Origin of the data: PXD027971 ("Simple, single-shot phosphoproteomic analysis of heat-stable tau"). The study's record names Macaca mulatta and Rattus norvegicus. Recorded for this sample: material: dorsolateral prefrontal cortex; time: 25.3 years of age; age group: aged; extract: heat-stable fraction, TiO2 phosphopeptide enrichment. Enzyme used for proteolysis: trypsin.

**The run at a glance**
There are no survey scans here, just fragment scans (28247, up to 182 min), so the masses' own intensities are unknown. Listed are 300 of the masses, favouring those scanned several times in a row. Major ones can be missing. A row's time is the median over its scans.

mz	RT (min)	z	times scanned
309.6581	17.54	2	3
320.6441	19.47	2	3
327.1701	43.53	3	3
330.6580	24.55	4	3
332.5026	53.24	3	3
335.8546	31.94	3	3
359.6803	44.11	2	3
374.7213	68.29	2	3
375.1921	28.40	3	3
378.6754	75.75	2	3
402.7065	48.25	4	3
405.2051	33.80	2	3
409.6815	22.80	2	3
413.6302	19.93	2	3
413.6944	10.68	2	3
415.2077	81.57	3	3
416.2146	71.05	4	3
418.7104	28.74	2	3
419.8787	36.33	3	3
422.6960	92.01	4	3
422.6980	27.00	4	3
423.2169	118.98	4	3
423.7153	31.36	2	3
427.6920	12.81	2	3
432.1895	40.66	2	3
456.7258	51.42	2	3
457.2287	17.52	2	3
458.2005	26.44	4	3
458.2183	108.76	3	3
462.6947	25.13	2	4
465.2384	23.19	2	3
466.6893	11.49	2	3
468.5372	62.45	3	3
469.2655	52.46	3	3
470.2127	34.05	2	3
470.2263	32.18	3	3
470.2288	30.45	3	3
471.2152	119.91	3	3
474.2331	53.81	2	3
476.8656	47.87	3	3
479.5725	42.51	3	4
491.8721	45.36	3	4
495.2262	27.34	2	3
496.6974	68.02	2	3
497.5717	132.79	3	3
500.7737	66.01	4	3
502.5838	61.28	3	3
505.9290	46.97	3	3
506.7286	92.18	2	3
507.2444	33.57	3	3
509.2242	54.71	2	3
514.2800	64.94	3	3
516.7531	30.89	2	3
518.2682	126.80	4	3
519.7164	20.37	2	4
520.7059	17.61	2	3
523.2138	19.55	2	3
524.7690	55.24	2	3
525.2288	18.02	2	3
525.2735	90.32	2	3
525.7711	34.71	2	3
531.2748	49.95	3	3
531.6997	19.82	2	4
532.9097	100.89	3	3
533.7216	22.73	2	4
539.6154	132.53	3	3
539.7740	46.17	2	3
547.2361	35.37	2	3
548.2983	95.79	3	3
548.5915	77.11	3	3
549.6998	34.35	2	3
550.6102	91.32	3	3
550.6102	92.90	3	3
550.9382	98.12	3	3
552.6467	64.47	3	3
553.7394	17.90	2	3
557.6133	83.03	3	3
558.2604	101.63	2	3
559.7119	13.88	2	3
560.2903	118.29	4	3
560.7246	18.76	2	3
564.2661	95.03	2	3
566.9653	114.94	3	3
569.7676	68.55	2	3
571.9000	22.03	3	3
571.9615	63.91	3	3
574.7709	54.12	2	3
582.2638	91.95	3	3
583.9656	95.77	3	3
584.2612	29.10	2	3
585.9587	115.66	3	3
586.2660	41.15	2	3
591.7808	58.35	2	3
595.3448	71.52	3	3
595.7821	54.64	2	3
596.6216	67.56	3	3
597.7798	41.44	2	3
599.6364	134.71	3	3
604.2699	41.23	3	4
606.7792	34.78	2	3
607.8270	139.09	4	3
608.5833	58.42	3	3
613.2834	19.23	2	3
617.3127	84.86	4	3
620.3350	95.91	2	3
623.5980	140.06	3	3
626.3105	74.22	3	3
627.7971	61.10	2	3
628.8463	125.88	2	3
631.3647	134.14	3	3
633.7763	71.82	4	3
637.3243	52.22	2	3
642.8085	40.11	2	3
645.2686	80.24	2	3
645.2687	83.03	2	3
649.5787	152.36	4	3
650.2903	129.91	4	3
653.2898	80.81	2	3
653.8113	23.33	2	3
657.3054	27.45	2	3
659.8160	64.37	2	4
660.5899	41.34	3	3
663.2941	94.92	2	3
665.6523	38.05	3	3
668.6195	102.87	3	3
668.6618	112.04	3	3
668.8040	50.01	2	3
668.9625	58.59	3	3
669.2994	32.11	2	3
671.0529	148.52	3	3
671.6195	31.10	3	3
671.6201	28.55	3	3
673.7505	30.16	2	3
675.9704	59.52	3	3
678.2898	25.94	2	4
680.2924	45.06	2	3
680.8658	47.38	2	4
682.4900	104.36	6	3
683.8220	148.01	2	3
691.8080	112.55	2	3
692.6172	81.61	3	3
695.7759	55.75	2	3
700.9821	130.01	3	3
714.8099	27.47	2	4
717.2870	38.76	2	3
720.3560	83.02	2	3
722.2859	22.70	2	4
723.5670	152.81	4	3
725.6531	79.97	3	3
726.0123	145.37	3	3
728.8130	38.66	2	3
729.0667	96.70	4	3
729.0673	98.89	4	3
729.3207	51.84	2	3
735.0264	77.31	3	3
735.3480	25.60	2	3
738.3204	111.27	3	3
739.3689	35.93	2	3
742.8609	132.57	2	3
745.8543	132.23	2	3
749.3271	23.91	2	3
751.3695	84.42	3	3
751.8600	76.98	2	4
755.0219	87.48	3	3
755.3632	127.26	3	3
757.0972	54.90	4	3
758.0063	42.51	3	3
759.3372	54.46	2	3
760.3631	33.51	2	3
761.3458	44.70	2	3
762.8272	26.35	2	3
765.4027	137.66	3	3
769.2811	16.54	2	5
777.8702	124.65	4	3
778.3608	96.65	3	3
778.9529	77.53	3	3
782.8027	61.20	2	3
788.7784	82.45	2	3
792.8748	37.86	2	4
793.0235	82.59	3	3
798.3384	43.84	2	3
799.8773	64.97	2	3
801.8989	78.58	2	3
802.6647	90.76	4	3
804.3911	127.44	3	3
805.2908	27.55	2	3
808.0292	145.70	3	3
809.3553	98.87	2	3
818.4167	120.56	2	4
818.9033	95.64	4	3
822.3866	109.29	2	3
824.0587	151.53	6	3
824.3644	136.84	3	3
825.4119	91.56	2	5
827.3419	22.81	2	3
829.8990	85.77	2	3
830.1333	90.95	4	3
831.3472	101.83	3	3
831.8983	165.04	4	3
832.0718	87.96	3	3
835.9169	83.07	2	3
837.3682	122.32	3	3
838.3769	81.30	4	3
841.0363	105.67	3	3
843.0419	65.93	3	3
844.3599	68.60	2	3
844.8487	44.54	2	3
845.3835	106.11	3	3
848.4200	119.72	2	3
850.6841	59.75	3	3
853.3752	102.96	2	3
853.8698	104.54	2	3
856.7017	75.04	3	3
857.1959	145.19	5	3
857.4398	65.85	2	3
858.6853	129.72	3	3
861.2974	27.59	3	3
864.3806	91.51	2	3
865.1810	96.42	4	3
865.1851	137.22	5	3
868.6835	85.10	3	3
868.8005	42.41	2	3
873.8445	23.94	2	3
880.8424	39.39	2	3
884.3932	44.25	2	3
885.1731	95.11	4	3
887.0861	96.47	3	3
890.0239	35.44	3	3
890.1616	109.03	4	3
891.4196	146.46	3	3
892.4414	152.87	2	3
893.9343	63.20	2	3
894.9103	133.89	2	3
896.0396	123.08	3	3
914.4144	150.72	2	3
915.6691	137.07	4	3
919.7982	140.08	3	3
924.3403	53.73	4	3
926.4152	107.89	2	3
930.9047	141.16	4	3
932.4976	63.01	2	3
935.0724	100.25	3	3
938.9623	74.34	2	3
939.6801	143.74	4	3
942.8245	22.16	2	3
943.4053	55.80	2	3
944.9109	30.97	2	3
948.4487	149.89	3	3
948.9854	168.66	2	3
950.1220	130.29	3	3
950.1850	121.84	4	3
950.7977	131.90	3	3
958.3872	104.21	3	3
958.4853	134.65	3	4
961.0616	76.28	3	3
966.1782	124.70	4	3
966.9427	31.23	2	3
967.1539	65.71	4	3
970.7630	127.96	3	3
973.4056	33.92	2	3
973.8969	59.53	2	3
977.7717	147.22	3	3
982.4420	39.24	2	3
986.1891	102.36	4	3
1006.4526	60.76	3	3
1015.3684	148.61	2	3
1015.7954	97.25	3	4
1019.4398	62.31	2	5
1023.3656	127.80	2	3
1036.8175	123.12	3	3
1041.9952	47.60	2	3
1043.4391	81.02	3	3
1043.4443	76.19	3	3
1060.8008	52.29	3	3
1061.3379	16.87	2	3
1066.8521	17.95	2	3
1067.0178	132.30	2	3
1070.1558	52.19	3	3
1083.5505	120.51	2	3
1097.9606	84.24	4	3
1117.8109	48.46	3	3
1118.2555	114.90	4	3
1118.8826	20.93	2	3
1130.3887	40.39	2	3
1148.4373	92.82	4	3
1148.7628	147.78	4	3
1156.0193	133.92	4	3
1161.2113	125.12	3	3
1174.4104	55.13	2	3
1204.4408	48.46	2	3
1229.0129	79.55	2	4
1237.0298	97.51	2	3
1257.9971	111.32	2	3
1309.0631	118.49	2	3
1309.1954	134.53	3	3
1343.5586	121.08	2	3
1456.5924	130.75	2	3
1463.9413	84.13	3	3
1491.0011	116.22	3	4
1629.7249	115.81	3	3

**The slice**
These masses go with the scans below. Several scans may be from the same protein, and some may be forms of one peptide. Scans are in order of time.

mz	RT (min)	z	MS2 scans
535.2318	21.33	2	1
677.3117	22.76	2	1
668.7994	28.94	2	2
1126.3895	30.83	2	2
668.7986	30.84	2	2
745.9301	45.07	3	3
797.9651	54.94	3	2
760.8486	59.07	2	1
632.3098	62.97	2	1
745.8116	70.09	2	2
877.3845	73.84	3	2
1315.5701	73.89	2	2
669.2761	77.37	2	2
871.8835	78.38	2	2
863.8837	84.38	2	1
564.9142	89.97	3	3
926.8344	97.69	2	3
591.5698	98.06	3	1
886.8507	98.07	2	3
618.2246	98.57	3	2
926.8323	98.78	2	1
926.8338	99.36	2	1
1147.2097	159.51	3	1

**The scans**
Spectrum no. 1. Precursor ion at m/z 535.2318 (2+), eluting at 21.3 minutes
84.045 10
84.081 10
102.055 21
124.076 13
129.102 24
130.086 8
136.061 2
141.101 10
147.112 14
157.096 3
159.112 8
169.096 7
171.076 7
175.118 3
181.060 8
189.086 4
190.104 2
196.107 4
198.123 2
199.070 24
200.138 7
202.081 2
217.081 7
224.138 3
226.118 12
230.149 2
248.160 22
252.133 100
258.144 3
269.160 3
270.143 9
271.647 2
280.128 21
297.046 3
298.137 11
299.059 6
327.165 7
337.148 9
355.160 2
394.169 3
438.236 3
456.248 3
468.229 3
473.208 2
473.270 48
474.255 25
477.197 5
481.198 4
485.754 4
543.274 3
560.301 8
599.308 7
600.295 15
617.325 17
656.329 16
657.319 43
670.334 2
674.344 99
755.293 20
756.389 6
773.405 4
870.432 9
Peptide: ES[Phospho]VGGSPQTK
Confidence in the match: confident, 99%
Lower-ranked matches: nothing close
Assignments: 674.344 -> y7, 473.270 -> y4, 657.319 -> y7-NH3, 129.102 -> y1-H2O, 199.070 -> b2-H3PO4, 248.160 -> y2, 102.055 -> a1, 617.325 -> y6, 656.329 -> y7-H2O, 600.295 -> y6-NH3, 147.112 -> y1, 226.118 -> int. PQ, 298.137 -> b3-H3PO4, 84.045 -> imm E-H2O, 84.081 -> imm K-NH3, 130.086 -> y1-NH3, 560.301 -> y5, 599.308 -> y6-H2O, 327.165 -> int. PQT, 756.389 -> y8-NH3, 773.405 -> y8, 543.274 -> y5-NH3, 297.046 -> b2, 456.248 -> y4-NH3, 157.096 -> int. VG, 271.647 -> y5-H2O++, 355.160 -> b4-H3PO4, 230.149 -> y2-H2O, 202.081 -> int. GGS, 198.123 -> int. PQ-CO

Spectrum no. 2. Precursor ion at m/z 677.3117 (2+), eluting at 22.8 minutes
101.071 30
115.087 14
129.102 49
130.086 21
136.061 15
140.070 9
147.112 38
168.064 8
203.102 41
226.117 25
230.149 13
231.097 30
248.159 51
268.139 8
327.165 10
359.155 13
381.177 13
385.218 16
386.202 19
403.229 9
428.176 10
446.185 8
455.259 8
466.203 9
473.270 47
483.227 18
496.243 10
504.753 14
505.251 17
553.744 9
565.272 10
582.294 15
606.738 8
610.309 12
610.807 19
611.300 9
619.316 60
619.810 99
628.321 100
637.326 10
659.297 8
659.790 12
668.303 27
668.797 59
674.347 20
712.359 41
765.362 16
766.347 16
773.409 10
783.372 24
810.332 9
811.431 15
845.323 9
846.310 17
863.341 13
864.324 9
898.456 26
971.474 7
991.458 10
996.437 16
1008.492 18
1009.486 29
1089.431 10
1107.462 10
Relative to scan 1, this peptide measures about 284.16 Da heavier. Shared peaks include that scan's y1, y2, y4, y7 and y8.
Peptide: QRES[Phospho]VGGSPQTK
Confidence in the match: confident, 98%
Lower-ranked matches: nothing close
Assignments: 628.321 -> p-H3PO4++, 668.797 -> p-NH3++, 248.159 -> y2, 129.102 -> y1-H2O, 473.270 -> y4, 147.112 -> y1, 101.071 -> a1, 668.303 -> p-H2O++, 226.117 -> int. PQ, 783.372 -> b8-H3PO4, 130.086 -> y1-NH3, 674.347 -> y7, 1008.492 -> b10-H3PO4, 483.227 -> b4-H3PO4, 505.251 -> b10-H3PO4++ isotope, 582.294 -> b5-H3PO4, 504.753 -> b10-H3PO4++, 230.149 -> y2-H2O, 863.341 -> b8-H2O, 327.165 -> int. PQT, 1089.431 -> b10-NH3, 773.409 -> y8, 864.324 -> b8-NH3, 268.139 -> b2-NH3, 455.259 -> y4-H2O, 971.474 -> y10-H3PO4

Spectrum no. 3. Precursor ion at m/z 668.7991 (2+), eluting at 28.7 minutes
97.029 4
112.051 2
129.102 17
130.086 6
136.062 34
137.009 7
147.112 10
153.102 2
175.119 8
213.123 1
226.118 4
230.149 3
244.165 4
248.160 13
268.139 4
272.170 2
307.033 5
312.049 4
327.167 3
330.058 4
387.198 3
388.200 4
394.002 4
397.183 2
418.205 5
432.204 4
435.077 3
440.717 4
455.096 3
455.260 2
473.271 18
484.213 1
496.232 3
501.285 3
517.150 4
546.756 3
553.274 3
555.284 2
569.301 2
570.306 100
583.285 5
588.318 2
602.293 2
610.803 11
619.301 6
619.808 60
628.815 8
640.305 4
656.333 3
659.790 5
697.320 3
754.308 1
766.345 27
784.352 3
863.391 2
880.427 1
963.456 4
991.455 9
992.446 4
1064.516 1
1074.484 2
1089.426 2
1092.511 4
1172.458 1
Against scan 2, this peptide measures about 17.03 Da lighter. The peaks in common include scan 2's y1, y2 and y4.
Peptide: [Gln->pyro-Glu]-QRESVGGS[Phospho]PQTK
Confidence in the match: confident, 99%
Lower-ranked matches: nothing close
Assignments: 619.808 -> p-H3PO4++, 766.345 -> b8-H3PO4, 473.271 -> y4, 129.102 -> y1-H2O, 248.160 -> y2, 147.112 -> y1, 991.455 -> b10-H3PO4, 130.086 -> y1-NH3, 583.285 -> b5, 659.790 -> p-H2O++, 226.118 -> int. PQ, 432.204 -> b9-H3PO4++, 640.305 -> b6, 1092.511 -> b11-H3PO4, 268.139 -> b2, 496.232 -> b10-H3PO4++, 697.320 -> b7, 230.149 -> y2-H2O, 327.167 -> int. PQT, 656.333 -> y7-H3PO4, 546.756 -> b11-H3PO4++, 555.284 -> a5, 397.183 -> b3, 1089.426 -> b10, 863.391 -> b9-H3PO4, 455.260 -> y4-H2O, 754.308 -> y7, 1172.458 -> b11-H2O, 484.213 -> b4

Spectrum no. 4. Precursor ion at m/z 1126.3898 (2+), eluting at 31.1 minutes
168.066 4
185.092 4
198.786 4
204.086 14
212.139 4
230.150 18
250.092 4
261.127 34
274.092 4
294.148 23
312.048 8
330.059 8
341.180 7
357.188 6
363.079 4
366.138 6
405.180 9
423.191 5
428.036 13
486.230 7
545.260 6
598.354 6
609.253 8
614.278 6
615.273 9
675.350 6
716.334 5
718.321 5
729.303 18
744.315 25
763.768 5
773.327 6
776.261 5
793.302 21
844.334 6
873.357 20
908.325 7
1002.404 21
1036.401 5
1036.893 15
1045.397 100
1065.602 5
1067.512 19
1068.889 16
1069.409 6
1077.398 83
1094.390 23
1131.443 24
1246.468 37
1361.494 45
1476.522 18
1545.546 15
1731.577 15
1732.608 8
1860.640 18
Peptide: RAEEEEEEEDDDS[Phospho]GEEM[Oxidation]K
Confidence in the match: confident, 99%
Lower-ranked matches: nothing close
Assignments: 1077.398 -> p-H3PO4++, 1361.494 -> b11, 1246.468 -> b10, 744.315 -> b6, 1131.443 -> b9, 294.148 -> y2, 1094.390 -> p-CH4SO++, 1002.404 -> b8, 793.302 -> y7-H3PO4, 873.357 -> b7, 1476.522 -> b12, 1860.640 -> b16-H3PO4, 230.150 -> y2-CH4SO, 1545.546 -> b13-H3PO4, 615.273 -> b5, 405.180 -> y3-H2O, 609.253 -> y5, 486.230 -> b4, 908.325 -> y8-H3PO4, 545.260 -> y5-CH4SO, 357.188 -> b3, 423.191 -> y3

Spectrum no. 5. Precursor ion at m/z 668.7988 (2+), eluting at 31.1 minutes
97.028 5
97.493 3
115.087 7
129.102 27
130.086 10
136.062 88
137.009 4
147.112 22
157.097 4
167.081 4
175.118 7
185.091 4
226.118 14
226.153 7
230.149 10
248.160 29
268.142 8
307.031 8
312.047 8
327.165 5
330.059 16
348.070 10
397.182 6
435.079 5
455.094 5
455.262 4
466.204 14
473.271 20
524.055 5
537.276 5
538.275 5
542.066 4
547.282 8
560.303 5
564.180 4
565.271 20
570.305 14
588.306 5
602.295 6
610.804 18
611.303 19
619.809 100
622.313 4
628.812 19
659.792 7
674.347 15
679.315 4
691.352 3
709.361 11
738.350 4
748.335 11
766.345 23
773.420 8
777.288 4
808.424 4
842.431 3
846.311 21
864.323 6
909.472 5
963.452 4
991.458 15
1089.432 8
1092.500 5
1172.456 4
Same precursor as scan 3, but 2 min later. A modification may sit on another residue here, which would move the fragments between the two sites. Shared peaks include scan 3's b2, b3, b10, y1, y2 and y4.
Peptide: [Gln->pyro-Glu]-QRES[Phospho]VGGSPQTK
Confidence in the match: confident, 99%
Lower-ranked matches: nothing close
Assignments: 619.809 -> p-H3PO4++, 248.160 -> y2, 129.102 -> y1-H2O, 766.345 -> b8-H3PO4, 147.112 -> y1, 846.311 -> b8-H2O, 473.271 -> y4, 565.271 -> b5-H3PO4, 674.347 -> y7, 991.458 -> b10-H3PO4, 466.204 -> b4-H3PO4, 226.118 -> int. PQ, 130.086 -> y1-NH3, 230.149 -> y2-H2O, 773.420 -> y8, 268.142 -> b2, 1089.432 -> b10, 659.792 -> p-H2O++, 397.182 -> b3, 864.323 -> b8, 327.165 -> int. PQT, 560.303 -> y5, 1092.500 -> b11-H3PO4, 157.097 -> int. VG, 185.091 -> int. SP, 564.180 -> b4, 167.081 -> int. SP-H2O, 777.288 -> b7, 679.315 -> b7-H3PO4, 455.262 -> y4-H2O, 842.431 -> y9-H3PO4

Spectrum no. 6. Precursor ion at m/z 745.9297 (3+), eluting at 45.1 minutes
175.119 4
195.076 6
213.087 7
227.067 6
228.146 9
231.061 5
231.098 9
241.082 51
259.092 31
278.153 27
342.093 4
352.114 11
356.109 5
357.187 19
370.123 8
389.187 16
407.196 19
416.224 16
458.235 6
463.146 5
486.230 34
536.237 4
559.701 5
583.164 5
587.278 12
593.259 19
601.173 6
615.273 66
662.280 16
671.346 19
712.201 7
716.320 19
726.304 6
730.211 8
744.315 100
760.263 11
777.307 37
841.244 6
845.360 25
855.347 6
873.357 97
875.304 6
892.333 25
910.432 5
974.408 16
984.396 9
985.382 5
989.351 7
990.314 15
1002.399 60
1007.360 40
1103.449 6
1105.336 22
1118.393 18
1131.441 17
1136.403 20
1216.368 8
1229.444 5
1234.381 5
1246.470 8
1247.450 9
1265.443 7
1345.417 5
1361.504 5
Against scan 4, this peptide measures about 16.00 Da lighter. Recurring here: that scan's b4, b5, b6, b7, b8, b9, b10 and b11. Shifted by that mass: scan 4's y2 to 278.153, y3 to 407.196, y5 to 593.259.
Peptide: RAEEEEEEEDDDS[Phospho]GEEMK
Confidence in the match: confident, 99%
Lower-ranked matches: nothing close
Assignments: 744.315 -> b6, 873.357 -> b7, 615.273 -> b5, 1002.399 -> b8, 241.082 -> int. EE-H2O, 1007.360 -> y9-H3PO4, 777.307 -> y7-H3PO4, 486.230 -> b4, 259.092 -> int. EE, 278.153 -> y2, 892.333 -> y8-H3PO4, 845.360 -> a7, 1105.336 -> y9, 1136.403 -> y10-H3PO4, 407.196 -> y3, 716.320 -> a6, 593.259 -> y5, 357.187 -> b3, 1118.393 -> p++, 1131.441 -> b9, 662.280 -> y6-H3PO4, 974.408 -> a8, 389.187 -> y3-H2O, 990.314 -> y8, 587.278 -> a5, 760.263 -> y6, 231.098 -> int. EE-CO, 228.146 -> b2, 984.396 -> b8-H2O, 1246.470 -> b10, 1216.368 -> y10-H2O, 1265.443 -> y11-H3PO4, 855.347 -> b7-H2O, 726.304 -> b6-H2O, 1103.449 -> a9, 458.235 -> a4, 1345.417 -> y11-H2O, 231.061 -> int. DD, 1361.504 -> b11, 1229.444 -> b10-NH3, 1234.381 -> y10, 985.382 -> b8-NH3, 536.237 -> y4

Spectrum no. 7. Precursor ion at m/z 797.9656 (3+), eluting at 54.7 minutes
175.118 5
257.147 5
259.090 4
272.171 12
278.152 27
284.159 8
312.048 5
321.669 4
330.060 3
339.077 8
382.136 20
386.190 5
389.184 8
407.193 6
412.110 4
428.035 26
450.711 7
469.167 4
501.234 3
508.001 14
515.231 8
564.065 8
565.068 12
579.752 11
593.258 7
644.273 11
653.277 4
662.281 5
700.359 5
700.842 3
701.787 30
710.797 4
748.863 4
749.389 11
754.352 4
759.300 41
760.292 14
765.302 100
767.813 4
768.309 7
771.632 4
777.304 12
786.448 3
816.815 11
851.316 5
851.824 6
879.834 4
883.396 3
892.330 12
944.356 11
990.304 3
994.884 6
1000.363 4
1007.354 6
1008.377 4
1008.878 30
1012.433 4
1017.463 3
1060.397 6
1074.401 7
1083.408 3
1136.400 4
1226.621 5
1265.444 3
Compared with scan 6, the neutral mass is about 156.11 Da heavier. Shared peaks include that scan's y2, y3, y5 and y8.
Peptide: RRAEEEEEEEDDDS[Phospho]GEEMK
Confidence in the match: confident, 99%
Lower-ranked matches: nothing close
Assignments: 765.302 -> p-H3PO4+++, 759.300 -> b12++, 1008.878 -> b17-H3PO4++, 701.787 -> b11++, 278.152 -> y2, 777.304 -> y7-H3PO4, 892.330 -> y8-H3PO4, 944.356 -> b16-H3PO4++, 644.273 -> b10++, 816.815 -> b13++, 579.752 -> b9++, 515.231 -> b8++, 389.184 -> y3-H2O, 450.711 -> b7++, 1074.401 -> b18-H3PO4++, 593.258 -> y5, 851.824 -> b14-H3PO4++ isotope, 1007.354 -> y9-H3PO4, 407.193 -> y3, 386.190 -> b6++, 851.316 -> b14-H3PO4++, 662.281 -> y6-H3PO4, 257.147 -> b4++, 879.834 -> b15-H3PO4++, 321.669 -> b5++, 1012.433 -> b8-NH3, 1136.400 -> y10-H3PO4, 754.352 -> b6-NH3, 259.090 -> int. EE, 990.304 -> y8, 1265.444 -> y11-H3PO4

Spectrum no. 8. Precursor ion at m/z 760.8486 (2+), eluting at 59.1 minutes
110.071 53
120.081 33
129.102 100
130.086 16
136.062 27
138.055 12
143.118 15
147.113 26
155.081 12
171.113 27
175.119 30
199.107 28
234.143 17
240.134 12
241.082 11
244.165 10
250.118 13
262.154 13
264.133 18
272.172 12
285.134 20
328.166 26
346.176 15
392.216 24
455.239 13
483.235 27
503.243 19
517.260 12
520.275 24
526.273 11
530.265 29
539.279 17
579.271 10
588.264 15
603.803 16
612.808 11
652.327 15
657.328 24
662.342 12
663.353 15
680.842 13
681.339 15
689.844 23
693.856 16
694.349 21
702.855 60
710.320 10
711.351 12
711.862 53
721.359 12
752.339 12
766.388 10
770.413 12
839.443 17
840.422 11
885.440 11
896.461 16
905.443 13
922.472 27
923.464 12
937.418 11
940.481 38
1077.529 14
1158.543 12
Peptide: TPFHTS[Phospho]LHQGTSK
Confidence in the match: confident, 98%
Lower-ranked matches: nothing close
Assignments: 129.102 -> y1-H2O, 110.071 -> imm H, 711.862 -> p-H3PO4++, 940.481 -> y9-H3PO4, 120.081 -> imm F, 199.107 -> b2, 483.235 -> b4, 171.113 -> a2, 147.113 -> y1, 328.166 -> b3-H2O, 657.328 -> y6, 520.275 -> y5, 392.216 -> y4, 285.134 -> int. FH, 503.243 -> y5-NH3, 839.443 -> y8-H3PO4, 234.143 -> y2, 539.279 -> y10-H3PO4++, 130.086 -> y1-NH3, 588.264 -> y10++, 346.176 -> b3, 1077.529 -> y10-H3PO4, 455.239 -> a4, 770.413 -> y7, 752.339 -> p-NH3++, 612.808 -> y11-H3PO4++, 937.418 -> y8, 766.388 -> b7-H3PO4, 710.320 -> y12++

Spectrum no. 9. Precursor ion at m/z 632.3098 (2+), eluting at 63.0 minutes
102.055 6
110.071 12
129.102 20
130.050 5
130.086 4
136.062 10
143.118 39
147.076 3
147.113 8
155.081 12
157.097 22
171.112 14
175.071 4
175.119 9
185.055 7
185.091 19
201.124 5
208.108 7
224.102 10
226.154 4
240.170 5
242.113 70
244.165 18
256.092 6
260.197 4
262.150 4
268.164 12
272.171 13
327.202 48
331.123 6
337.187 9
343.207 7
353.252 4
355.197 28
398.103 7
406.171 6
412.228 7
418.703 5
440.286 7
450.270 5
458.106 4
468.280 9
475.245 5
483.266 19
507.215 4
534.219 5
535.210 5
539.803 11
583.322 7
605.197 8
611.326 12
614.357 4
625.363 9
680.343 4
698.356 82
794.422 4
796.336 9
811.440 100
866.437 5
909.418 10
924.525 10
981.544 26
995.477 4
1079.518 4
Peptide: SPGIISQAS[Phospho]APR
Confidence in the match: confident, 99%
Lower-ranked matches: nothing close
Assignments: 811.440 -> y8-H3PO4, 698.356 -> y7-H3PO4, 242.113 -> b3, 327.202 -> a4, 143.118 -> int. GI-CO, 355.197 -> b4, 981.544 -> y10-H3PO4, 157.097 -> a2, 483.266 -> y5-H3PO4, 185.091 -> b2, 171.112 -> int. GI, 272.171 -> y2, 155.081 -> int. PG, 611.326 -> y6-H3PO4, 268.164 -> int. PGI, 539.803 -> y11-H3PO4++, 924.525 -> y9-H3PO4, 909.418 -> y8, 224.102 -> b3-H2O, 796.336 -> y7, 337.187 -> b4-H2O, 175.119 -> y1, 468.280 -> b5, 343.207 -> y3, 440.286 -> a5, 583.322 -> p-H3PO4++, 412.228 -> y4-H3PO4, 201.124 -> int. IS, 450.270 -> b5-H2O, 1079.518 -> y10

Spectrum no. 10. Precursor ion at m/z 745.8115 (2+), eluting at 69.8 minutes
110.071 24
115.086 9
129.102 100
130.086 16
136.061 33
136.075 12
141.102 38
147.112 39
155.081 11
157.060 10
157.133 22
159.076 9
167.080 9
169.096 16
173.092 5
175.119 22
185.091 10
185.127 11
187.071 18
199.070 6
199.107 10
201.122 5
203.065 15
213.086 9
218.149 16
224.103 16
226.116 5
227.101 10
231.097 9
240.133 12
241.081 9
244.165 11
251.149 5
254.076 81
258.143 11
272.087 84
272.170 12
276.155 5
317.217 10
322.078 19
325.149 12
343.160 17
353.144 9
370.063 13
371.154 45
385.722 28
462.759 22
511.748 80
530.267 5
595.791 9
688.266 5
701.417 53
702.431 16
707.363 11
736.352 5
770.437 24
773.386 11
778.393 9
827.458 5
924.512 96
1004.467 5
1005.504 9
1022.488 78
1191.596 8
Peptide: DSS[Phospho]VPGS[Phospho]PSSIVAK
Confidence in the match: probable, 95%
Lower-ranked matches: nothing close
Assignments: 129.102 -> y1-H2O, 924.512 -> y10-H3PO4, 272.087 -> b3-H3PO4, 511.748 -> y10++, 1022.488 -> y10, 701.417 -> y7, 371.154 -> b4-H3PO4, 147.112 -> y1, 385.722 -> y8-H3PO4++, 770.437 -> y8-H3PO4, 462.759 -> y10-H3PO4++, 322.078 -> int. PGS[Phospho], 218.149 -> y2, 130.086 -> y1-NH3, 203.065 -> b2, 370.063 -> b3, 155.081 -> int. PG, 317.217 -> y3, 185.091 -> int. PS, 595.791 -> y12-H3PO4++, 167.080 -> int. PS-H2O, 827.458 -> y9-H3PO4, 201.122 -> y2-NH3

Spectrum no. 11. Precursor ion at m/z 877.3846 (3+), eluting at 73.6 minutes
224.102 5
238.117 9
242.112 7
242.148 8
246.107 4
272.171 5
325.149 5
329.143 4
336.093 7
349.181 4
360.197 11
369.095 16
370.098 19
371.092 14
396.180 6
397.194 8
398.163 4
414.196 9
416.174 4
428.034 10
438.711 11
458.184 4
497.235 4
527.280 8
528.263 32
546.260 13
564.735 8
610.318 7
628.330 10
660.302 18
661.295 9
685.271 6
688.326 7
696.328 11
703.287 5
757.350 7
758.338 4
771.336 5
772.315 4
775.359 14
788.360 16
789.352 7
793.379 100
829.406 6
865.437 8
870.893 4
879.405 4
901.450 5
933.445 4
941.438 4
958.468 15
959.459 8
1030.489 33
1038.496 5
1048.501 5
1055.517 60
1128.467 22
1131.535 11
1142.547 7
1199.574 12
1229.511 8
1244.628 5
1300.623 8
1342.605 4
Peptide: LQSTEFS[Phospho]PSGSETGSPGLQNGEGQR
Confidence in the match: possible, 40%
Lower-ranked matches: LQS[Phospho]TEFSPSGSETGSPGLQNGEGQR, unlikely, 35%; LQST[Phospho]EFSPSGSETGSPGLQNGEGQR, unlikely, 20%
The doubt is over which residue is modified.
Assignments under the best match: 1055.517 -> y10, 528.263 -> y10++, 660.302 -> y6, 788.360 -> y7, 958.468 -> y9, 775.359 -> b7-H3PO4, 546.260 -> y5, 1199.574 -> y12, 360.197 -> y3, 242.148 -> b2, 1300.623 -> y13, 242.112 -> int. PSG, 1142.547 -> y11, 688.326 -> b6-H2O, 901.450 -> y8, 224.102 -> int. PSG-H2O, 771.336 -> y7-NH3, 1038.496 -> y10-NH3, 870.893 -> y18-NH3++, 879.405 -> y18++, 246.107 -> int. TGS, 329.143 -> int. PSGS, 941.438 -> y9-NH3, 458.184 -> int. PSGSE

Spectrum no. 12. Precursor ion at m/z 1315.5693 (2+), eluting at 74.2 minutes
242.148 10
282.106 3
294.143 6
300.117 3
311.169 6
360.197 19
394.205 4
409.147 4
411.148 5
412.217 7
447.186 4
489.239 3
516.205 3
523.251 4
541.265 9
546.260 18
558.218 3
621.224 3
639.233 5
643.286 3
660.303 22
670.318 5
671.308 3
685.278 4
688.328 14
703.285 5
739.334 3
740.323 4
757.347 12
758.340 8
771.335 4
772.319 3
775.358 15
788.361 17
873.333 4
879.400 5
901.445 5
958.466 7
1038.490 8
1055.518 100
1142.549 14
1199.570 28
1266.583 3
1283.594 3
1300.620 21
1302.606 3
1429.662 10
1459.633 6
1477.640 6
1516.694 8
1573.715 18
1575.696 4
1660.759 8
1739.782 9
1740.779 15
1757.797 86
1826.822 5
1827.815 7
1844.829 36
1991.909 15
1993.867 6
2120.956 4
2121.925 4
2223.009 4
Peptide: LQS[Phospho]TEFSPSGSETGSPGLQNGEGQR
Confidence in the match: confident, 99%
Lower-ranked matches: nothing close
Assignments: 1055.518 -> y10, 1757.797 -> y18, 1844.829 -> y19, 1199.570 -> y12, 660.303 -> y6, 1300.620 -> y13, 360.197 -> y3, 1573.715 -> y16, 546.260 -> y5, 788.361 -> y7, 775.358 -> b7-H3PO4, 1740.779 -> y18-NH3, 1991.909 -> y20, 688.328 -> b6-H3PO4, 1142.549 -> y11, 242.148 -> b2, 1429.662 -> y14, 1739.782 -> y18-H2O, 1516.694 -> y15, 1038.490 -> y10-NH3, 1827.815 -> y19-NH3, 958.466 -> y9, 412.217 -> b4-H3PO4, 1477.640 -> b15-H3PO4, 311.169 -> b3-H3PO4, 1826.822 -> y19-H2O, 901.445 -> y8, 639.233 -> b5, 879.400 -> y18++, 771.335 -> y7-NH3, 2120.956 -> y21, 409.147 -> b3, 873.333 -> b7, 1266.583 -> p-H3PO4++, 489.239 -> y4, 621.224 -> b5-H2O, 1283.594 -> y13-NH3

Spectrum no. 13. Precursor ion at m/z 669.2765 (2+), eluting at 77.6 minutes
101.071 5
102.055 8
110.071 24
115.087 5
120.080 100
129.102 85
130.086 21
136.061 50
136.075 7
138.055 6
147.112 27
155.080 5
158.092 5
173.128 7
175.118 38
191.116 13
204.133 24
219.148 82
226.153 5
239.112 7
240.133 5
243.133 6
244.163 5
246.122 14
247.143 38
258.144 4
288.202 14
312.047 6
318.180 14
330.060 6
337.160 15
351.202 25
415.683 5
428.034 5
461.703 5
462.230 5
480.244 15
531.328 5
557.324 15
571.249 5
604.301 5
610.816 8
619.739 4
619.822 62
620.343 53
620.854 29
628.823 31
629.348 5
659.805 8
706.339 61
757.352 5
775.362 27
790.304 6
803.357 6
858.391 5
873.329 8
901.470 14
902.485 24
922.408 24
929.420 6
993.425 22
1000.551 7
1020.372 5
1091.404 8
Peptide: VFAM[Oxidation]S[Phospho]PEEFGK
Confidence in the match: confident, 99%
Lower-ranked matches: nothing close
Assignments: 120.080 -> imm F, 129.102 -> y1-H2O, 219.148 -> a2, 706.339 -> y6, 247.143 -> b2, 147.112 -> y1, 775.362 -> y7-H3PO4, 351.202 -> y3, 204.133 -> y2, 922.408 -> y8-H3PO4, 993.425 -> y9-H3PO4, 130.086 -> y1-NH3, 480.244 -> y4, 318.180 -> b3, 873.329 -> y7, 1091.404 -> y9, 102.055 -> imm E, 1020.372 -> y8, 462.230 -> y4-H2O, 461.703 -> y8-H3PO4++, 619.739 -> y10++

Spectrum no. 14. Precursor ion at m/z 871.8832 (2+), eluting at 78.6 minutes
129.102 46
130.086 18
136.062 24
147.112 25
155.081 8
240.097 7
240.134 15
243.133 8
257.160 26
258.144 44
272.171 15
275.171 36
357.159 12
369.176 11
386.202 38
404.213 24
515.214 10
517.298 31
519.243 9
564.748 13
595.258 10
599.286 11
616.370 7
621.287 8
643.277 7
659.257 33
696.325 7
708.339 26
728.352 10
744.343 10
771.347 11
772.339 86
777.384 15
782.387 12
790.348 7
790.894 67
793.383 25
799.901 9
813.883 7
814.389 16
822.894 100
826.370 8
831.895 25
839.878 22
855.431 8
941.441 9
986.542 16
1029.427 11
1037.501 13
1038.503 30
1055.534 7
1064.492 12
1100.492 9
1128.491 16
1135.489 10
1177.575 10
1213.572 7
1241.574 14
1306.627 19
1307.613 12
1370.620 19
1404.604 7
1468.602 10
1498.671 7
Peptide: M[Oxidation]DRGNS[Phospho]LPC[Carbamidomethyl]VLEQK
Confidence in the match: confident, 99%
Lower-ranked matches: nothing close
Assignments: 822.894 -> p-H3PO4++, 772.339 -> b7-H3PO4, 129.102 -> y1-H2O, 258.144 -> y2-NH3, 386.202 -> y3-H2O, 275.171 -> y2, 659.257 -> b6-H3PO4, 517.298 -> y4, 257.160 -> y2-H2O, 147.112 -> y1, 404.213 -> y3, 1370.620 -> b12-H3PO4, 130.086 -> y1-NH3, 986.542 -> y8, 1128.491 -> b10-H3PO4, 1241.574 -> b11-H3PO4, 564.748 -> b10-H3PO4++, 357.159 -> int. PC[Carbamidomethyl]V, 1029.427 -> b9-H3PO4, 599.286 -> int. PC[Carbamidomethyl]VLE, 1468.602 -> b12, 515.214 -> b9-H3PO4++, 243.133 -> int. LE, 621.287 -> b11-H3PO4++, 855.431 -> y7-H2O, 1498.671 -> b13-H3PO4, 616.370 -> y5, 1404.604 -> b12-CH4SO

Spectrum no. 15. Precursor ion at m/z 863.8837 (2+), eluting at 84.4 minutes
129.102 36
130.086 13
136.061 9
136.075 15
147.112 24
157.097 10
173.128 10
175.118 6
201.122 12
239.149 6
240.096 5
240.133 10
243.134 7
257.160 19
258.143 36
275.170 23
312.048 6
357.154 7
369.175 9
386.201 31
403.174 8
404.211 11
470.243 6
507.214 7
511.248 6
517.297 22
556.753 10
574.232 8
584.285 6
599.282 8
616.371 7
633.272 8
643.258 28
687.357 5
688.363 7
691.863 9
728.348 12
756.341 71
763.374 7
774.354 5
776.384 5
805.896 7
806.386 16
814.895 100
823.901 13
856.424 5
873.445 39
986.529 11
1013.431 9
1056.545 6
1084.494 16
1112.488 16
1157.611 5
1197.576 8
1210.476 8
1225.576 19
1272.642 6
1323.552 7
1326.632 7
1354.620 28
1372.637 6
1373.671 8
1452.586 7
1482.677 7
Against scan 14, this peptide measures about 16.00 Da lighter. Shared peaks include that scan's y1, y2, y3, y4, y5 and y8. Moved by the same mass: that scan's b12 to 1452.586.
Peptide: MDRGNS[Phospho]LPC[Carbamidomethyl]VLEQK
Confidence in the match: confident, 99%
Lower-ranked matches: nothing close
Assignments: 814.895 -> p-H3PO4++, 756.341 -> b7-H3PO4, 873.445 -> y7, 258.143 -> y2-NH3, 129.102 -> y1-H2O, 386.201 -> y3-H2O, 643.258 -> b6-H3PO4, 1354.620 -> b12-H3PO4, 147.112 -> y1, 275.170 -> y2, 517.297 -> y4, 257.160 -> y2-H2O, 1225.576 -> b11-H3PO4, 1112.488 -> b10-H3PO4, 130.086 -> y1-NH3, 404.211 -> y3, 986.529 -> y8, 556.753 -> b10-H3PO4++, 691.863 -> y12-H3PO4++, 1013.431 -> b9-H3PO4, 1210.476 -> b10, 599.282 -> int. PC[Carbamidomethyl]VLE, 403.174 -> b3, 574.232 -> b5, 1482.677 -> b13-H3PO4, 616.371 -> y5, 243.134 -> int. LE, 1323.552 -> b11, 507.214 -> b9-H3PO4++, 1452.586 -> b12, 470.243 -> int. LPC[Carbamidomethyl]V, 776.384 -> y6, 856.424 -> y7-NH3

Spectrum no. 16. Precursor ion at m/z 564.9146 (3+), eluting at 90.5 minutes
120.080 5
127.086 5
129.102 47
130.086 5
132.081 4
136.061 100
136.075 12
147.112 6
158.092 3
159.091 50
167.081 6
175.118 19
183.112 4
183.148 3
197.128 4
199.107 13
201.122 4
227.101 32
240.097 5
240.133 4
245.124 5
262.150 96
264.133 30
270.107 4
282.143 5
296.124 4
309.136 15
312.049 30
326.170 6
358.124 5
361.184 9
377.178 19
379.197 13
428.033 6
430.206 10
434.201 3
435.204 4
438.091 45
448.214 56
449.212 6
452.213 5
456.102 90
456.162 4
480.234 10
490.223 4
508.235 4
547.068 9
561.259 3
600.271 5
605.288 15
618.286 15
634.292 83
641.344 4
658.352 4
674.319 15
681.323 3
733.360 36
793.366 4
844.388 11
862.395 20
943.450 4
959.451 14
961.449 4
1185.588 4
Peptide: STS[Phospho]PPPSPEVWADSR
Confidence in the match: possible, 60%
Lower-ranked matches: S[Phospho]TSPPPSPEVWADSR, unlikely, 20%; ST[Phospho]SPPPSPEVWADSR, unlikely, 10%; STSPPPS[Phospho]PEVWADSR, unlikely, 5%
The doubt is over which residue is modified.
Assignments under the best match: 262.150 -> y2, 634.292 -> y5, 448.214 -> y4, 159.091 -> imm W, 733.360 -> y6, 227.101 -> int. PE, 264.133 -> int. PPS-H2O, 862.395 -> y7, 175.118 -> y1, 377.178 -> y3, 309.136 -> y5-NH3++, 605.288 -> int. PPPSPE, 959.451 -> y8, 379.197 -> int. PPPS, 199.107 -> int. PE-CO, 844.388 -> y7-H2O, 430.206 -> y4-H2O, 480.234 -> y8++, 326.170 -> int. PEV, 452.213 -> b5-H3PO4, 282.143 -> int. PPS, 245.124 -> y2-NH3, 961.449 -> b10-H3PO4, 508.235 -> int. PPSPE, 158.092 -> y1-NH3

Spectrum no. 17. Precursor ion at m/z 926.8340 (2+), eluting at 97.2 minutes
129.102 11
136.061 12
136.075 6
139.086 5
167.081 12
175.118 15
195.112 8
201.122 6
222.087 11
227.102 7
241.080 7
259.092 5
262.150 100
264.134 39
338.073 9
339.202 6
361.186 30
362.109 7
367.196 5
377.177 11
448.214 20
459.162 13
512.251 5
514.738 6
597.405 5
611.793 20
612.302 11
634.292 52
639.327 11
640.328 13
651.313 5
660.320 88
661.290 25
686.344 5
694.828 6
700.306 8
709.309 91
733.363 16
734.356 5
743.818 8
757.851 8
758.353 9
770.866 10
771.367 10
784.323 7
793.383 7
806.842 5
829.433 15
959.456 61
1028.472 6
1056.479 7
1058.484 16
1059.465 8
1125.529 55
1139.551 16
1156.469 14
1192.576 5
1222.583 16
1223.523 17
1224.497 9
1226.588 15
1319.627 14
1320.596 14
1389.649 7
Peptide: S[Phospho]TS[Phospho]PPPS[Phospho]PEVWADSR
Confidence in the match: likely, 70%
Lower-ranked matches: ST[Phospho]S[Phospho]PPPS[Phospho]PEVWADSR, unlikely, 25%
The doubt is over which residue is modified.
Assignments under the best match: 262.150 -> y2, 709.309 -> y12++, 660.320 -> y12-H3PO4++, 959.456 -> y8, 1125.529 -> y10-H3PO4, 634.292 -> y5, 448.214 -> y4, 611.793 -> y11-H3PO4++, 733.363 -> y6, 1222.583 -> y11-H3PO4, 175.118 -> y1, 1319.627 -> y12-H3PO4, 459.162 -> int. S[Phospho]PPP, 377.177 -> y3, 338.073 -> b3-H3PO4, 700.306 -> y12-H2O++, 743.818 -> y13-H3PO4++, 195.112 -> int. PP, 227.102 -> int. PE, 362.109 -> int. S[Phospho]PP, 514.738 -> y9-H3PO4++, 1028.472 -> y9-H3PO4, 512.251 -> int. PEVW

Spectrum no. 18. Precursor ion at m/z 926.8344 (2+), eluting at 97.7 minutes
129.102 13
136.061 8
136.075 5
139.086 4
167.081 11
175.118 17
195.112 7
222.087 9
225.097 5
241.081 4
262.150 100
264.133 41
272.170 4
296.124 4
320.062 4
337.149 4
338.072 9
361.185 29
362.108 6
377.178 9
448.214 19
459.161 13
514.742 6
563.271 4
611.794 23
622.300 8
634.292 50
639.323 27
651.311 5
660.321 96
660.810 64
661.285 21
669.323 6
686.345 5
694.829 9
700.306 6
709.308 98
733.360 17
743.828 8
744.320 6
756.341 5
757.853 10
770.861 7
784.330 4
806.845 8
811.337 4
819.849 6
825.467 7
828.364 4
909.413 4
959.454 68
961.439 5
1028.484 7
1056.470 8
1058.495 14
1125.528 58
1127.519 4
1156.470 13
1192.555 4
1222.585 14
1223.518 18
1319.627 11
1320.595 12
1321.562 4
Peptide: S[Phospho]TS[Phospho]PPPS[Phospho]PEVWADSR
Confidence in the match: likely, 65%
Lower-ranked matches: ST[Phospho]S[Phospho]PPPS[Phospho]PEVWADSR, unlikely, 25%; S[Phospho]T[Phospho]SPPPS[Phospho]PEVWADSR, unlikely, 5%
The doubt is over which residue is modified.
Assignments under the best match: 262.150 -> y2, 709.308 -> y12++, 660.321 -> y12-H3PO4++, 959.454 -> y8, 1125.528 -> y10-H3PO4, 634.292 -> y5, 611.794 -> y11-H3PO4++, 448.214 -> y4, 175.118 -> y1, 733.360 -> y6, 1222.585 -> y11-H3PO4, 459.161 -> int. S[Phospho]PPP, 1319.627 -> y12-H3PO4, 338.072 -> b3-H3PO4, 377.178 -> y3, 1028.484 -> y9-H3PO4, 195.112 -> int. PP, 514.742 -> y9-H3PO4++, 362.108 -> int. S[Phospho]PP, 700.306 -> y12-H2O++, 563.271 -> y10-H3PO4++

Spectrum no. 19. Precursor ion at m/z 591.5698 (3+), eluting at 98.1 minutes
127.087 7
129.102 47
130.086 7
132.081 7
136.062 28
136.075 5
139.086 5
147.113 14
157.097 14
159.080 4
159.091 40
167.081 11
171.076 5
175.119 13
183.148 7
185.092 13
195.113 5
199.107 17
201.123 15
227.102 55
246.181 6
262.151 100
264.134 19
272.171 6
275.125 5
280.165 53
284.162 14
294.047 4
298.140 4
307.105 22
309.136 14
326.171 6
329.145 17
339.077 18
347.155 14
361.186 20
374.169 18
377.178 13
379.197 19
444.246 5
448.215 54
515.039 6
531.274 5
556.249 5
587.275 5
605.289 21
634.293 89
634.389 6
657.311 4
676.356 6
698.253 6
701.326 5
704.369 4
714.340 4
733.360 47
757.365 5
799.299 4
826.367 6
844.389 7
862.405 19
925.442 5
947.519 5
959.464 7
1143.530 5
Peptide: S[Phospho]TS[Phospho]PPPSPEVWADSR
Confidence in the match: unlikely, 30%
Lower-ranked matches: STS[Phospho]PPPS[Phospho]PEVWADSR, unlikely, 25%; ST[Phospho]S[Phospho]PPPSPEVWADSR, unlikely, 20%; S[Phospho]TSPPPS[Phospho]PEVWADSR, unlikely, 10%
The doubt is over which residue is modified.
Assignments under the best match: 262.151 -> y2, 634.293 -> y5, 227.102 -> int. PE, 448.215 -> y4, 733.360 -> y6, 159.091 -> imm W, 605.289 -> int. PPPSPE, 379.197 -> int. PPPS, 862.405 -> y7, 199.107 -> int. PE-CO, 309.136 -> y5-NH3++, 157.097 -> int. PS-CO, 377.178 -> y3, 185.092 -> int. PS, 175.119 -> y1, 167.081 -> int. PS-H2O, 959.464 -> y8, 844.389 -> y7-H2O, 326.171 -> int. PEV, 171.076 -> b2-H3PO4, 195.113 -> int. PP

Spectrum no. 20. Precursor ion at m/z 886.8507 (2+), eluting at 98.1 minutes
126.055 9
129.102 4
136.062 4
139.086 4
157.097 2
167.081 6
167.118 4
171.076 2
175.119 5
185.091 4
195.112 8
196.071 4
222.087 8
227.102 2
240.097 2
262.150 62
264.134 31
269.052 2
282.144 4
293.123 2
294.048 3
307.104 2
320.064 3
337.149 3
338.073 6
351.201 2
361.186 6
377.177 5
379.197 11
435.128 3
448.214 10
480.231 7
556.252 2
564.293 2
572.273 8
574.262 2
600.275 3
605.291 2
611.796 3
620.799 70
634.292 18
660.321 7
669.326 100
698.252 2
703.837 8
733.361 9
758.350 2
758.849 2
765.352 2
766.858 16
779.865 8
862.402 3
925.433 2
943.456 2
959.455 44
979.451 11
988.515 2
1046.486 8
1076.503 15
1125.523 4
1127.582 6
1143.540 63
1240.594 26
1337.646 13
Peptide: S[Phospho]TS[Phospho]PPPSPEVWADSR
Confidence in the match: likely, 65%
Lower-ranked matches: ST[Phospho]S[Phospho]PPPSPEVWADSR, unlikely, 30%
The doubt is over which residue is modified.
Assignments under the best match: 669.326 -> y12++, 620.799 -> y11++, 1143.540 -> y10, 262.150 -> y2, 959.455 -> y8, 264.134 -> int. PPS-H2O, 1240.594 -> y11, 634.292 -> y5, 1337.646 -> y12, 379.197 -> int. PPPS, 448.214 -> y4, 733.361 -> y6, 1046.486 -> y9, 703.837 -> y13-H3PO4++, 195.112 -> int. PP, 572.273 -> y10++, 480.231 -> y8++, 660.321 -> y12-H2O++, 338.073 -> b3-H3PO4, 167.081 -> int. PS-H2O, 377.177 -> y3, 175.119 -> y1, 282.144 -> int. PPS, 167.118 -> int. PP-CO, 185.091 -> int. PS, 1125.523 -> y10-H2O, 435.128 -> b4-H3PO4, 611.796 -> y11-H2O++, 862.402 -> y7, 605.291 -> int. PPPSPE, 269.052 -> b2, 157.097 -> int. PS-CO, 171.076 -> b2-H3PO4, 227.102 -> int. PE

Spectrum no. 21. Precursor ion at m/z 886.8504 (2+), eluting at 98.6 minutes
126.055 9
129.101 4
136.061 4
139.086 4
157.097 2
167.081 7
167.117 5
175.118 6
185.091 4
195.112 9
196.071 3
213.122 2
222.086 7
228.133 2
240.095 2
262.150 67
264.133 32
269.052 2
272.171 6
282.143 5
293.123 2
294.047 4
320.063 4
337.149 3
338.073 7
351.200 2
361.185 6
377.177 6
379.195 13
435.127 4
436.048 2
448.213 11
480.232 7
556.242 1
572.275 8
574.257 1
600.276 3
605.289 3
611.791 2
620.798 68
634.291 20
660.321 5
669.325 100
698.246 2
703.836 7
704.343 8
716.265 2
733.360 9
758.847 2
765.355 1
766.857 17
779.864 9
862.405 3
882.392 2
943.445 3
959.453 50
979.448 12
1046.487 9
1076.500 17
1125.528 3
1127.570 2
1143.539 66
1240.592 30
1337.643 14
Peptide: S[Phospho]TS[Phospho]PPPSPEVWADSR
Confidence in the match: likely, 70%
Lower-ranked matches: ST[Phospho]S[Phospho]PPPSPEVWADSR, unlikely, 30%
The doubt is over which residue is modified.
Assignments under the best match: 669.325 -> y12++, 620.798 -> y11++, 262.150 -> y2, 1143.539 -> y10, 959.453 -> y8, 264.133 -> int. PPS-H2O, 1240.592 -> y11, 634.291 -> y5, 1337.643 -> y12, 379.195 -> int. PPPS, 448.213 -> y4, 195.112 -> int. PP, 733.360 -> y6, 1046.487 -> y9, 572.275 -> y10++, 704.343 -> y13-H3PO4++ isotope, 480.232 -> y8++, 167.081 -> int. PS-H2O, 338.073 -> b3-H3PO4, 703.836 -> y13-H3PO4++, 377.177 -> y3, 175.118 -> y1, 660.321 -> y12-H2O++, 167.117 -> int. PP-CO, 282.143 -> int. PPS, 185.091 -> int. PS, 435.127 -> b4-H3PO4, 862.405 -> y7, 605.289 -> int. PPPSPE, 1125.528 -> y10-H2O, 436.048 -> b3, 269.052 -> b2, 611.791 -> y11-H2O++, 157.097 -> int. PS-CO, 716.265 -> b7-H3PO4

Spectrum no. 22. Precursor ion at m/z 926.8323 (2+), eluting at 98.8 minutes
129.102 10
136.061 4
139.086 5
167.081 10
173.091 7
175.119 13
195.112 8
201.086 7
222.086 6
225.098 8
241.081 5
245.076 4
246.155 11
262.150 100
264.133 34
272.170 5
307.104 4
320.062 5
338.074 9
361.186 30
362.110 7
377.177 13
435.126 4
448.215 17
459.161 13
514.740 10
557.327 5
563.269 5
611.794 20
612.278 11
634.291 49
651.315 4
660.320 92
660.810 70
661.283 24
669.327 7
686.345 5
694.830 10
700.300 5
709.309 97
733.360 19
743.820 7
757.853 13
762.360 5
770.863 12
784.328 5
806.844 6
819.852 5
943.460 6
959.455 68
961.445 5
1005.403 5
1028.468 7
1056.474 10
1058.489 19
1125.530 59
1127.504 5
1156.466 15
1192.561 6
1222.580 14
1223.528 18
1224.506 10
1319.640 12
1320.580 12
Peptide: S[Phospho]TS[Phospho]PPPS[Phospho]PEVWADSR
Confidence in the match: likely, 65%
Lower-ranked matches: ST[Phospho]S[Phospho]PPPS[Phospho]PEVWADSR, unlikely, 30%
The doubt is over which residue is modified.
Assignments under the best match: 262.150 -> y2, 709.309 -> y12++, 660.320 -> y12-H3PO4++, 959.455 -> y8, 1125.530 -> y10-H3PO4, 634.291 -> y5, 611.794 -> y11-H3PO4++, 733.360 -> y6, 448.215 -> y4, 1222.580 -> y11-H3PO4, 175.119 -> y1, 459.161 -> int. S[Phospho]PPP, 377.177 -> y3, 1319.640 -> y12-H3PO4, 514.740 -> y9-H3PO4++, 338.074 -> b3-H3PO4, 195.112 -> int. PP, 362.110 -> int. S[Phospho]PP, 743.820 -> y13-H3PO4++, 1028.468 -> y9-H3PO4, 563.269 -> y10-H3PO4++, 700.300 -> y12-H2O++, 435.126 -> b4-H3PO4

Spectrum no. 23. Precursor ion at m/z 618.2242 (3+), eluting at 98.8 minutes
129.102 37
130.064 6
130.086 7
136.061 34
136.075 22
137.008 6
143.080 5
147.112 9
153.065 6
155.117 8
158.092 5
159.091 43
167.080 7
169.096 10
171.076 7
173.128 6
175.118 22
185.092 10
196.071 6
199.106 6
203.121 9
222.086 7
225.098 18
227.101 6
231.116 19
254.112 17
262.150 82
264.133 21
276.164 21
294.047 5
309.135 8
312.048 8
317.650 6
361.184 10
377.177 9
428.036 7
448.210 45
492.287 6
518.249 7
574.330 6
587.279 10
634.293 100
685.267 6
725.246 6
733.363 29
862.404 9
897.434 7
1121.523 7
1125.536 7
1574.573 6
Peptide: S[Phospho]TS[Phospho]PPPS[Phospho]PEVWADSR
Confidence in the match: possible, 55%
Lower-ranked matches: ST[Phospho]S[Phospho]PPPS[Phospho]PEVWADSR, possible, 40%
The doubt is over which residue is modified.
Assignments under the best match: 634.293 -> y5, 262.150 -> y2, 448.210 -> y4, 159.091 -> imm W, 733.363 -> y6, 175.118 -> y1, 377.177 -> y3, 862.404 -> y7, 309.135 -> y5-NH3++, 171.076 -> b2-H3PO4, 1125.536 -> y10-H3PO4, 199.106 -> int. PE-CO, 227.101 -> int. PE, 317.650 -> y5++, 158.092 -> y1-NH3

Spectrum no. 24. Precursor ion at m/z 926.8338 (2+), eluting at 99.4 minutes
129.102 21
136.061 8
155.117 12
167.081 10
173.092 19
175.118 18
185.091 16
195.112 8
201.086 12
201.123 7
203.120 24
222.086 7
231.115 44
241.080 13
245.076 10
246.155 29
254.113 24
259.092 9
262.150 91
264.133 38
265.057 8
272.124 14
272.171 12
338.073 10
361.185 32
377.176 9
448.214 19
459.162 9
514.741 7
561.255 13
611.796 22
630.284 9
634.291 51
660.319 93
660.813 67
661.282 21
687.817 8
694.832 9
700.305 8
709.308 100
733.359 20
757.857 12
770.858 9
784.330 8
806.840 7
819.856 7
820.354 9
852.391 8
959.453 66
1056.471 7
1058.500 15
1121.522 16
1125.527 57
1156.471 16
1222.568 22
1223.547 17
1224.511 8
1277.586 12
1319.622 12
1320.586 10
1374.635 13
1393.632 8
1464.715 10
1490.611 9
Peptide: S[Phospho]TS[Phospho]PPPS[Phospho]PEVWADSR
Confidence in the match: likely, 70%
Lower-ranked matches: ST[Phospho]S[Phospho]PPPS[Phospho]PEVWADSR, unlikely, 20%; S[Phospho]T[Phospho]SPPPS[Phospho]PEVWADSR, unlikely, 10%
The doubt is over which residue is modified.
Assignments under the best match: 709.308 -> y12++, 660.319 -> y12-H3PO4++, 262.150 -> y2, 959.453 -> y8, 1125.527 -> y10-H3PO4, 634.291 -> y5, 611.796 -> y11-H3PO4++, 733.359 -> y6, 448.214 -> y4, 175.118 -> y1, 1319.622 -> y12-H3PO4, 338.073 -> b3-H3PO4, 377.176 -> y3, 459.162 -> int. S[Phospho]PPP, 700.305 -> y12-H2O++, 265.057 -> int. S[Phospho]P, 195.112 -> int. PP, 514.741 -> y9-H3PO4++

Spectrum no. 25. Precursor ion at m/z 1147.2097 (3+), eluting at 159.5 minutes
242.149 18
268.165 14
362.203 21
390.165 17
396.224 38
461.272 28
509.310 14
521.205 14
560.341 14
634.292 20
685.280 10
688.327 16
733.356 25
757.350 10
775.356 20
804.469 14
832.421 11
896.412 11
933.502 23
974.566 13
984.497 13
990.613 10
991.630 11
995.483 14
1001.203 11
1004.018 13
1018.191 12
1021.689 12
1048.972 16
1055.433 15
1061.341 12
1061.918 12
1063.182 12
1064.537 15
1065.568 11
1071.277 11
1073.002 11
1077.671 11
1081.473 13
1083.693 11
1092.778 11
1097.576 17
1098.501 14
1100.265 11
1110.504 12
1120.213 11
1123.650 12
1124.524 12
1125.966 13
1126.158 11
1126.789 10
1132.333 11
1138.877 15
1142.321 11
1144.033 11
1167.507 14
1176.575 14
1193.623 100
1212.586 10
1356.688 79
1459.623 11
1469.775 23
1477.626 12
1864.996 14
Peptide: LQS[Phospho]TEFSPSGSETGSPGLQIYPYEMLVVTNK
Confidence in the match: unlikely, 25%
Lower-ranked matches: LQSTEFS[Phospho]PSGSETGSPGLQIYPYEMLVVTNK, unlikely, 25%; LQST[Phospho]EFSPSGSETGSPGLQIYPYEMLVVTNK, unlikely, 15%; LQSTEFSPSGSETGS[Phospho]PGLQIYPYEMLVVTNK, unlikely, 10%
The doubt is over which residue is modified.
Assignments under the best match: 1193.623 -> y10, 1356.688 -> y11, 396.224 -> int. PGLQ, 461.272 -> y4, 733.356 -> int. PYEMLV, 1469.775 -> y12, 933.502 -> y8, 362.203 -> y3, 634.292 -> int. PYEML, 775.356 -> b7-H3PO4, 242.149 -> b2, 390.165 -> int. PYE, 688.327 -> b6-H3PO4, 804.469 -> y7, 268.165 -> int. PGL, 521.205 -> int. PYEM, 560.341 -> y5, 509.310 -> int. PGLQI, 1864.996 -> y16

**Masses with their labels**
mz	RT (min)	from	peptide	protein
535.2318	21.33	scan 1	ES[Phospho]VGGSPQTK	DMTN
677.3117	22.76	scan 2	QRES[Phospho]VGGSPQTK	DMTN
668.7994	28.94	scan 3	[Gln->pyro-Glu]-QRESVGGS[Phospho]PQTK	DMTN
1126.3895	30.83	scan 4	RAEEEEEEEDDDS[Phospho]GEEM[Oxidation]K	DMTN
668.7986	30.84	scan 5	[Gln->pyro-Glu]-QRES[Phospho]VGGSPQTK	DMTN
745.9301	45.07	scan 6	RAEEEEEEEDDDS[Phospho]GEEMK	DMTN
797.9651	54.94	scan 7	RRAEEEEEEEDDDS[Phospho]GEEMK	DMTN
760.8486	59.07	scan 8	TPFHTS[Phospho]LHQGTSK	DMTN
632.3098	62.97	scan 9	SPGIISQAS[Phospho]APR	DMTN
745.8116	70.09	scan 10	DSS[Phospho]VPGS[Phospho]PSSIVAK	DMTN
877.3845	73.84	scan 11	LQSTEFS[Phospho]PSGSETGSPGLQNGEGQR (site uncertain)	DMTN
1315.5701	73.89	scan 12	LQS[Phospho]TEFSPSGSETGSPGLQNGEGQR	DMTN
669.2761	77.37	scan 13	VFAM[Oxidation]S[Phospho]PEEFGK	DMTN
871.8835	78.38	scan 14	M[Oxidation]DRGNS[Phospho]LPC[Carbamidomethyl]VLEQK	DMTN
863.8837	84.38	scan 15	MDRGNS[Phospho]LPC[Carbamidomethyl]VLEQK	DMTN
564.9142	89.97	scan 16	STS[Phospho]PPPSPEVWADSR (site uncertain)	DMTN
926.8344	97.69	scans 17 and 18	S[Phospho]TS[Phospho]PPPS[Phospho]PEVWADSR (site uncertain)	DMTN
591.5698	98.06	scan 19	S[Phospho]TS[Phospho]PPPSPEVWADSR (site uncertain)	DMTN
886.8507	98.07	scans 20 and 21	S[Phospho]TS[Phospho]PPPSPEVWADSR (site uncertain)	DMTN
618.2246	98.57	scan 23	S[Phospho]TS[Phospho]PPPS[Phospho]PEVWADSR (site uncertain)	DMTN
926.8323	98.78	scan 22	S[Phospho]TS[Phospho]PPPS[Phospho]PEVWADSR (site uncertain)	DMTN
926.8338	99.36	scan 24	S[Phospho]TS[Phospho]PPPS[Phospho]PEVWADSR (site uncertain)	DMTN
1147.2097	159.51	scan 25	LQS[Phospho]TEFSPSGSETGSPGLQIYPYEMLVVTNK (only a guess)	a variant or close relative of DMTN, if the peptide is right

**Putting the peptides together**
- Scans 1, 2, 3, 4, 5, 6, 7, 8, 9, 10, 11, 12, 13, 14, 15, 16, 17, 18, 19, 20, 21, 22, 23 and 24: 11 peptides of Dematin (DMTN, I0FPW9). These scans cover residues 20-33, 90-116, 149-160, 213-231, 274-286, 301-325, 328-341 and 379-389 of its 405 residues. Scan 25 may belong here too.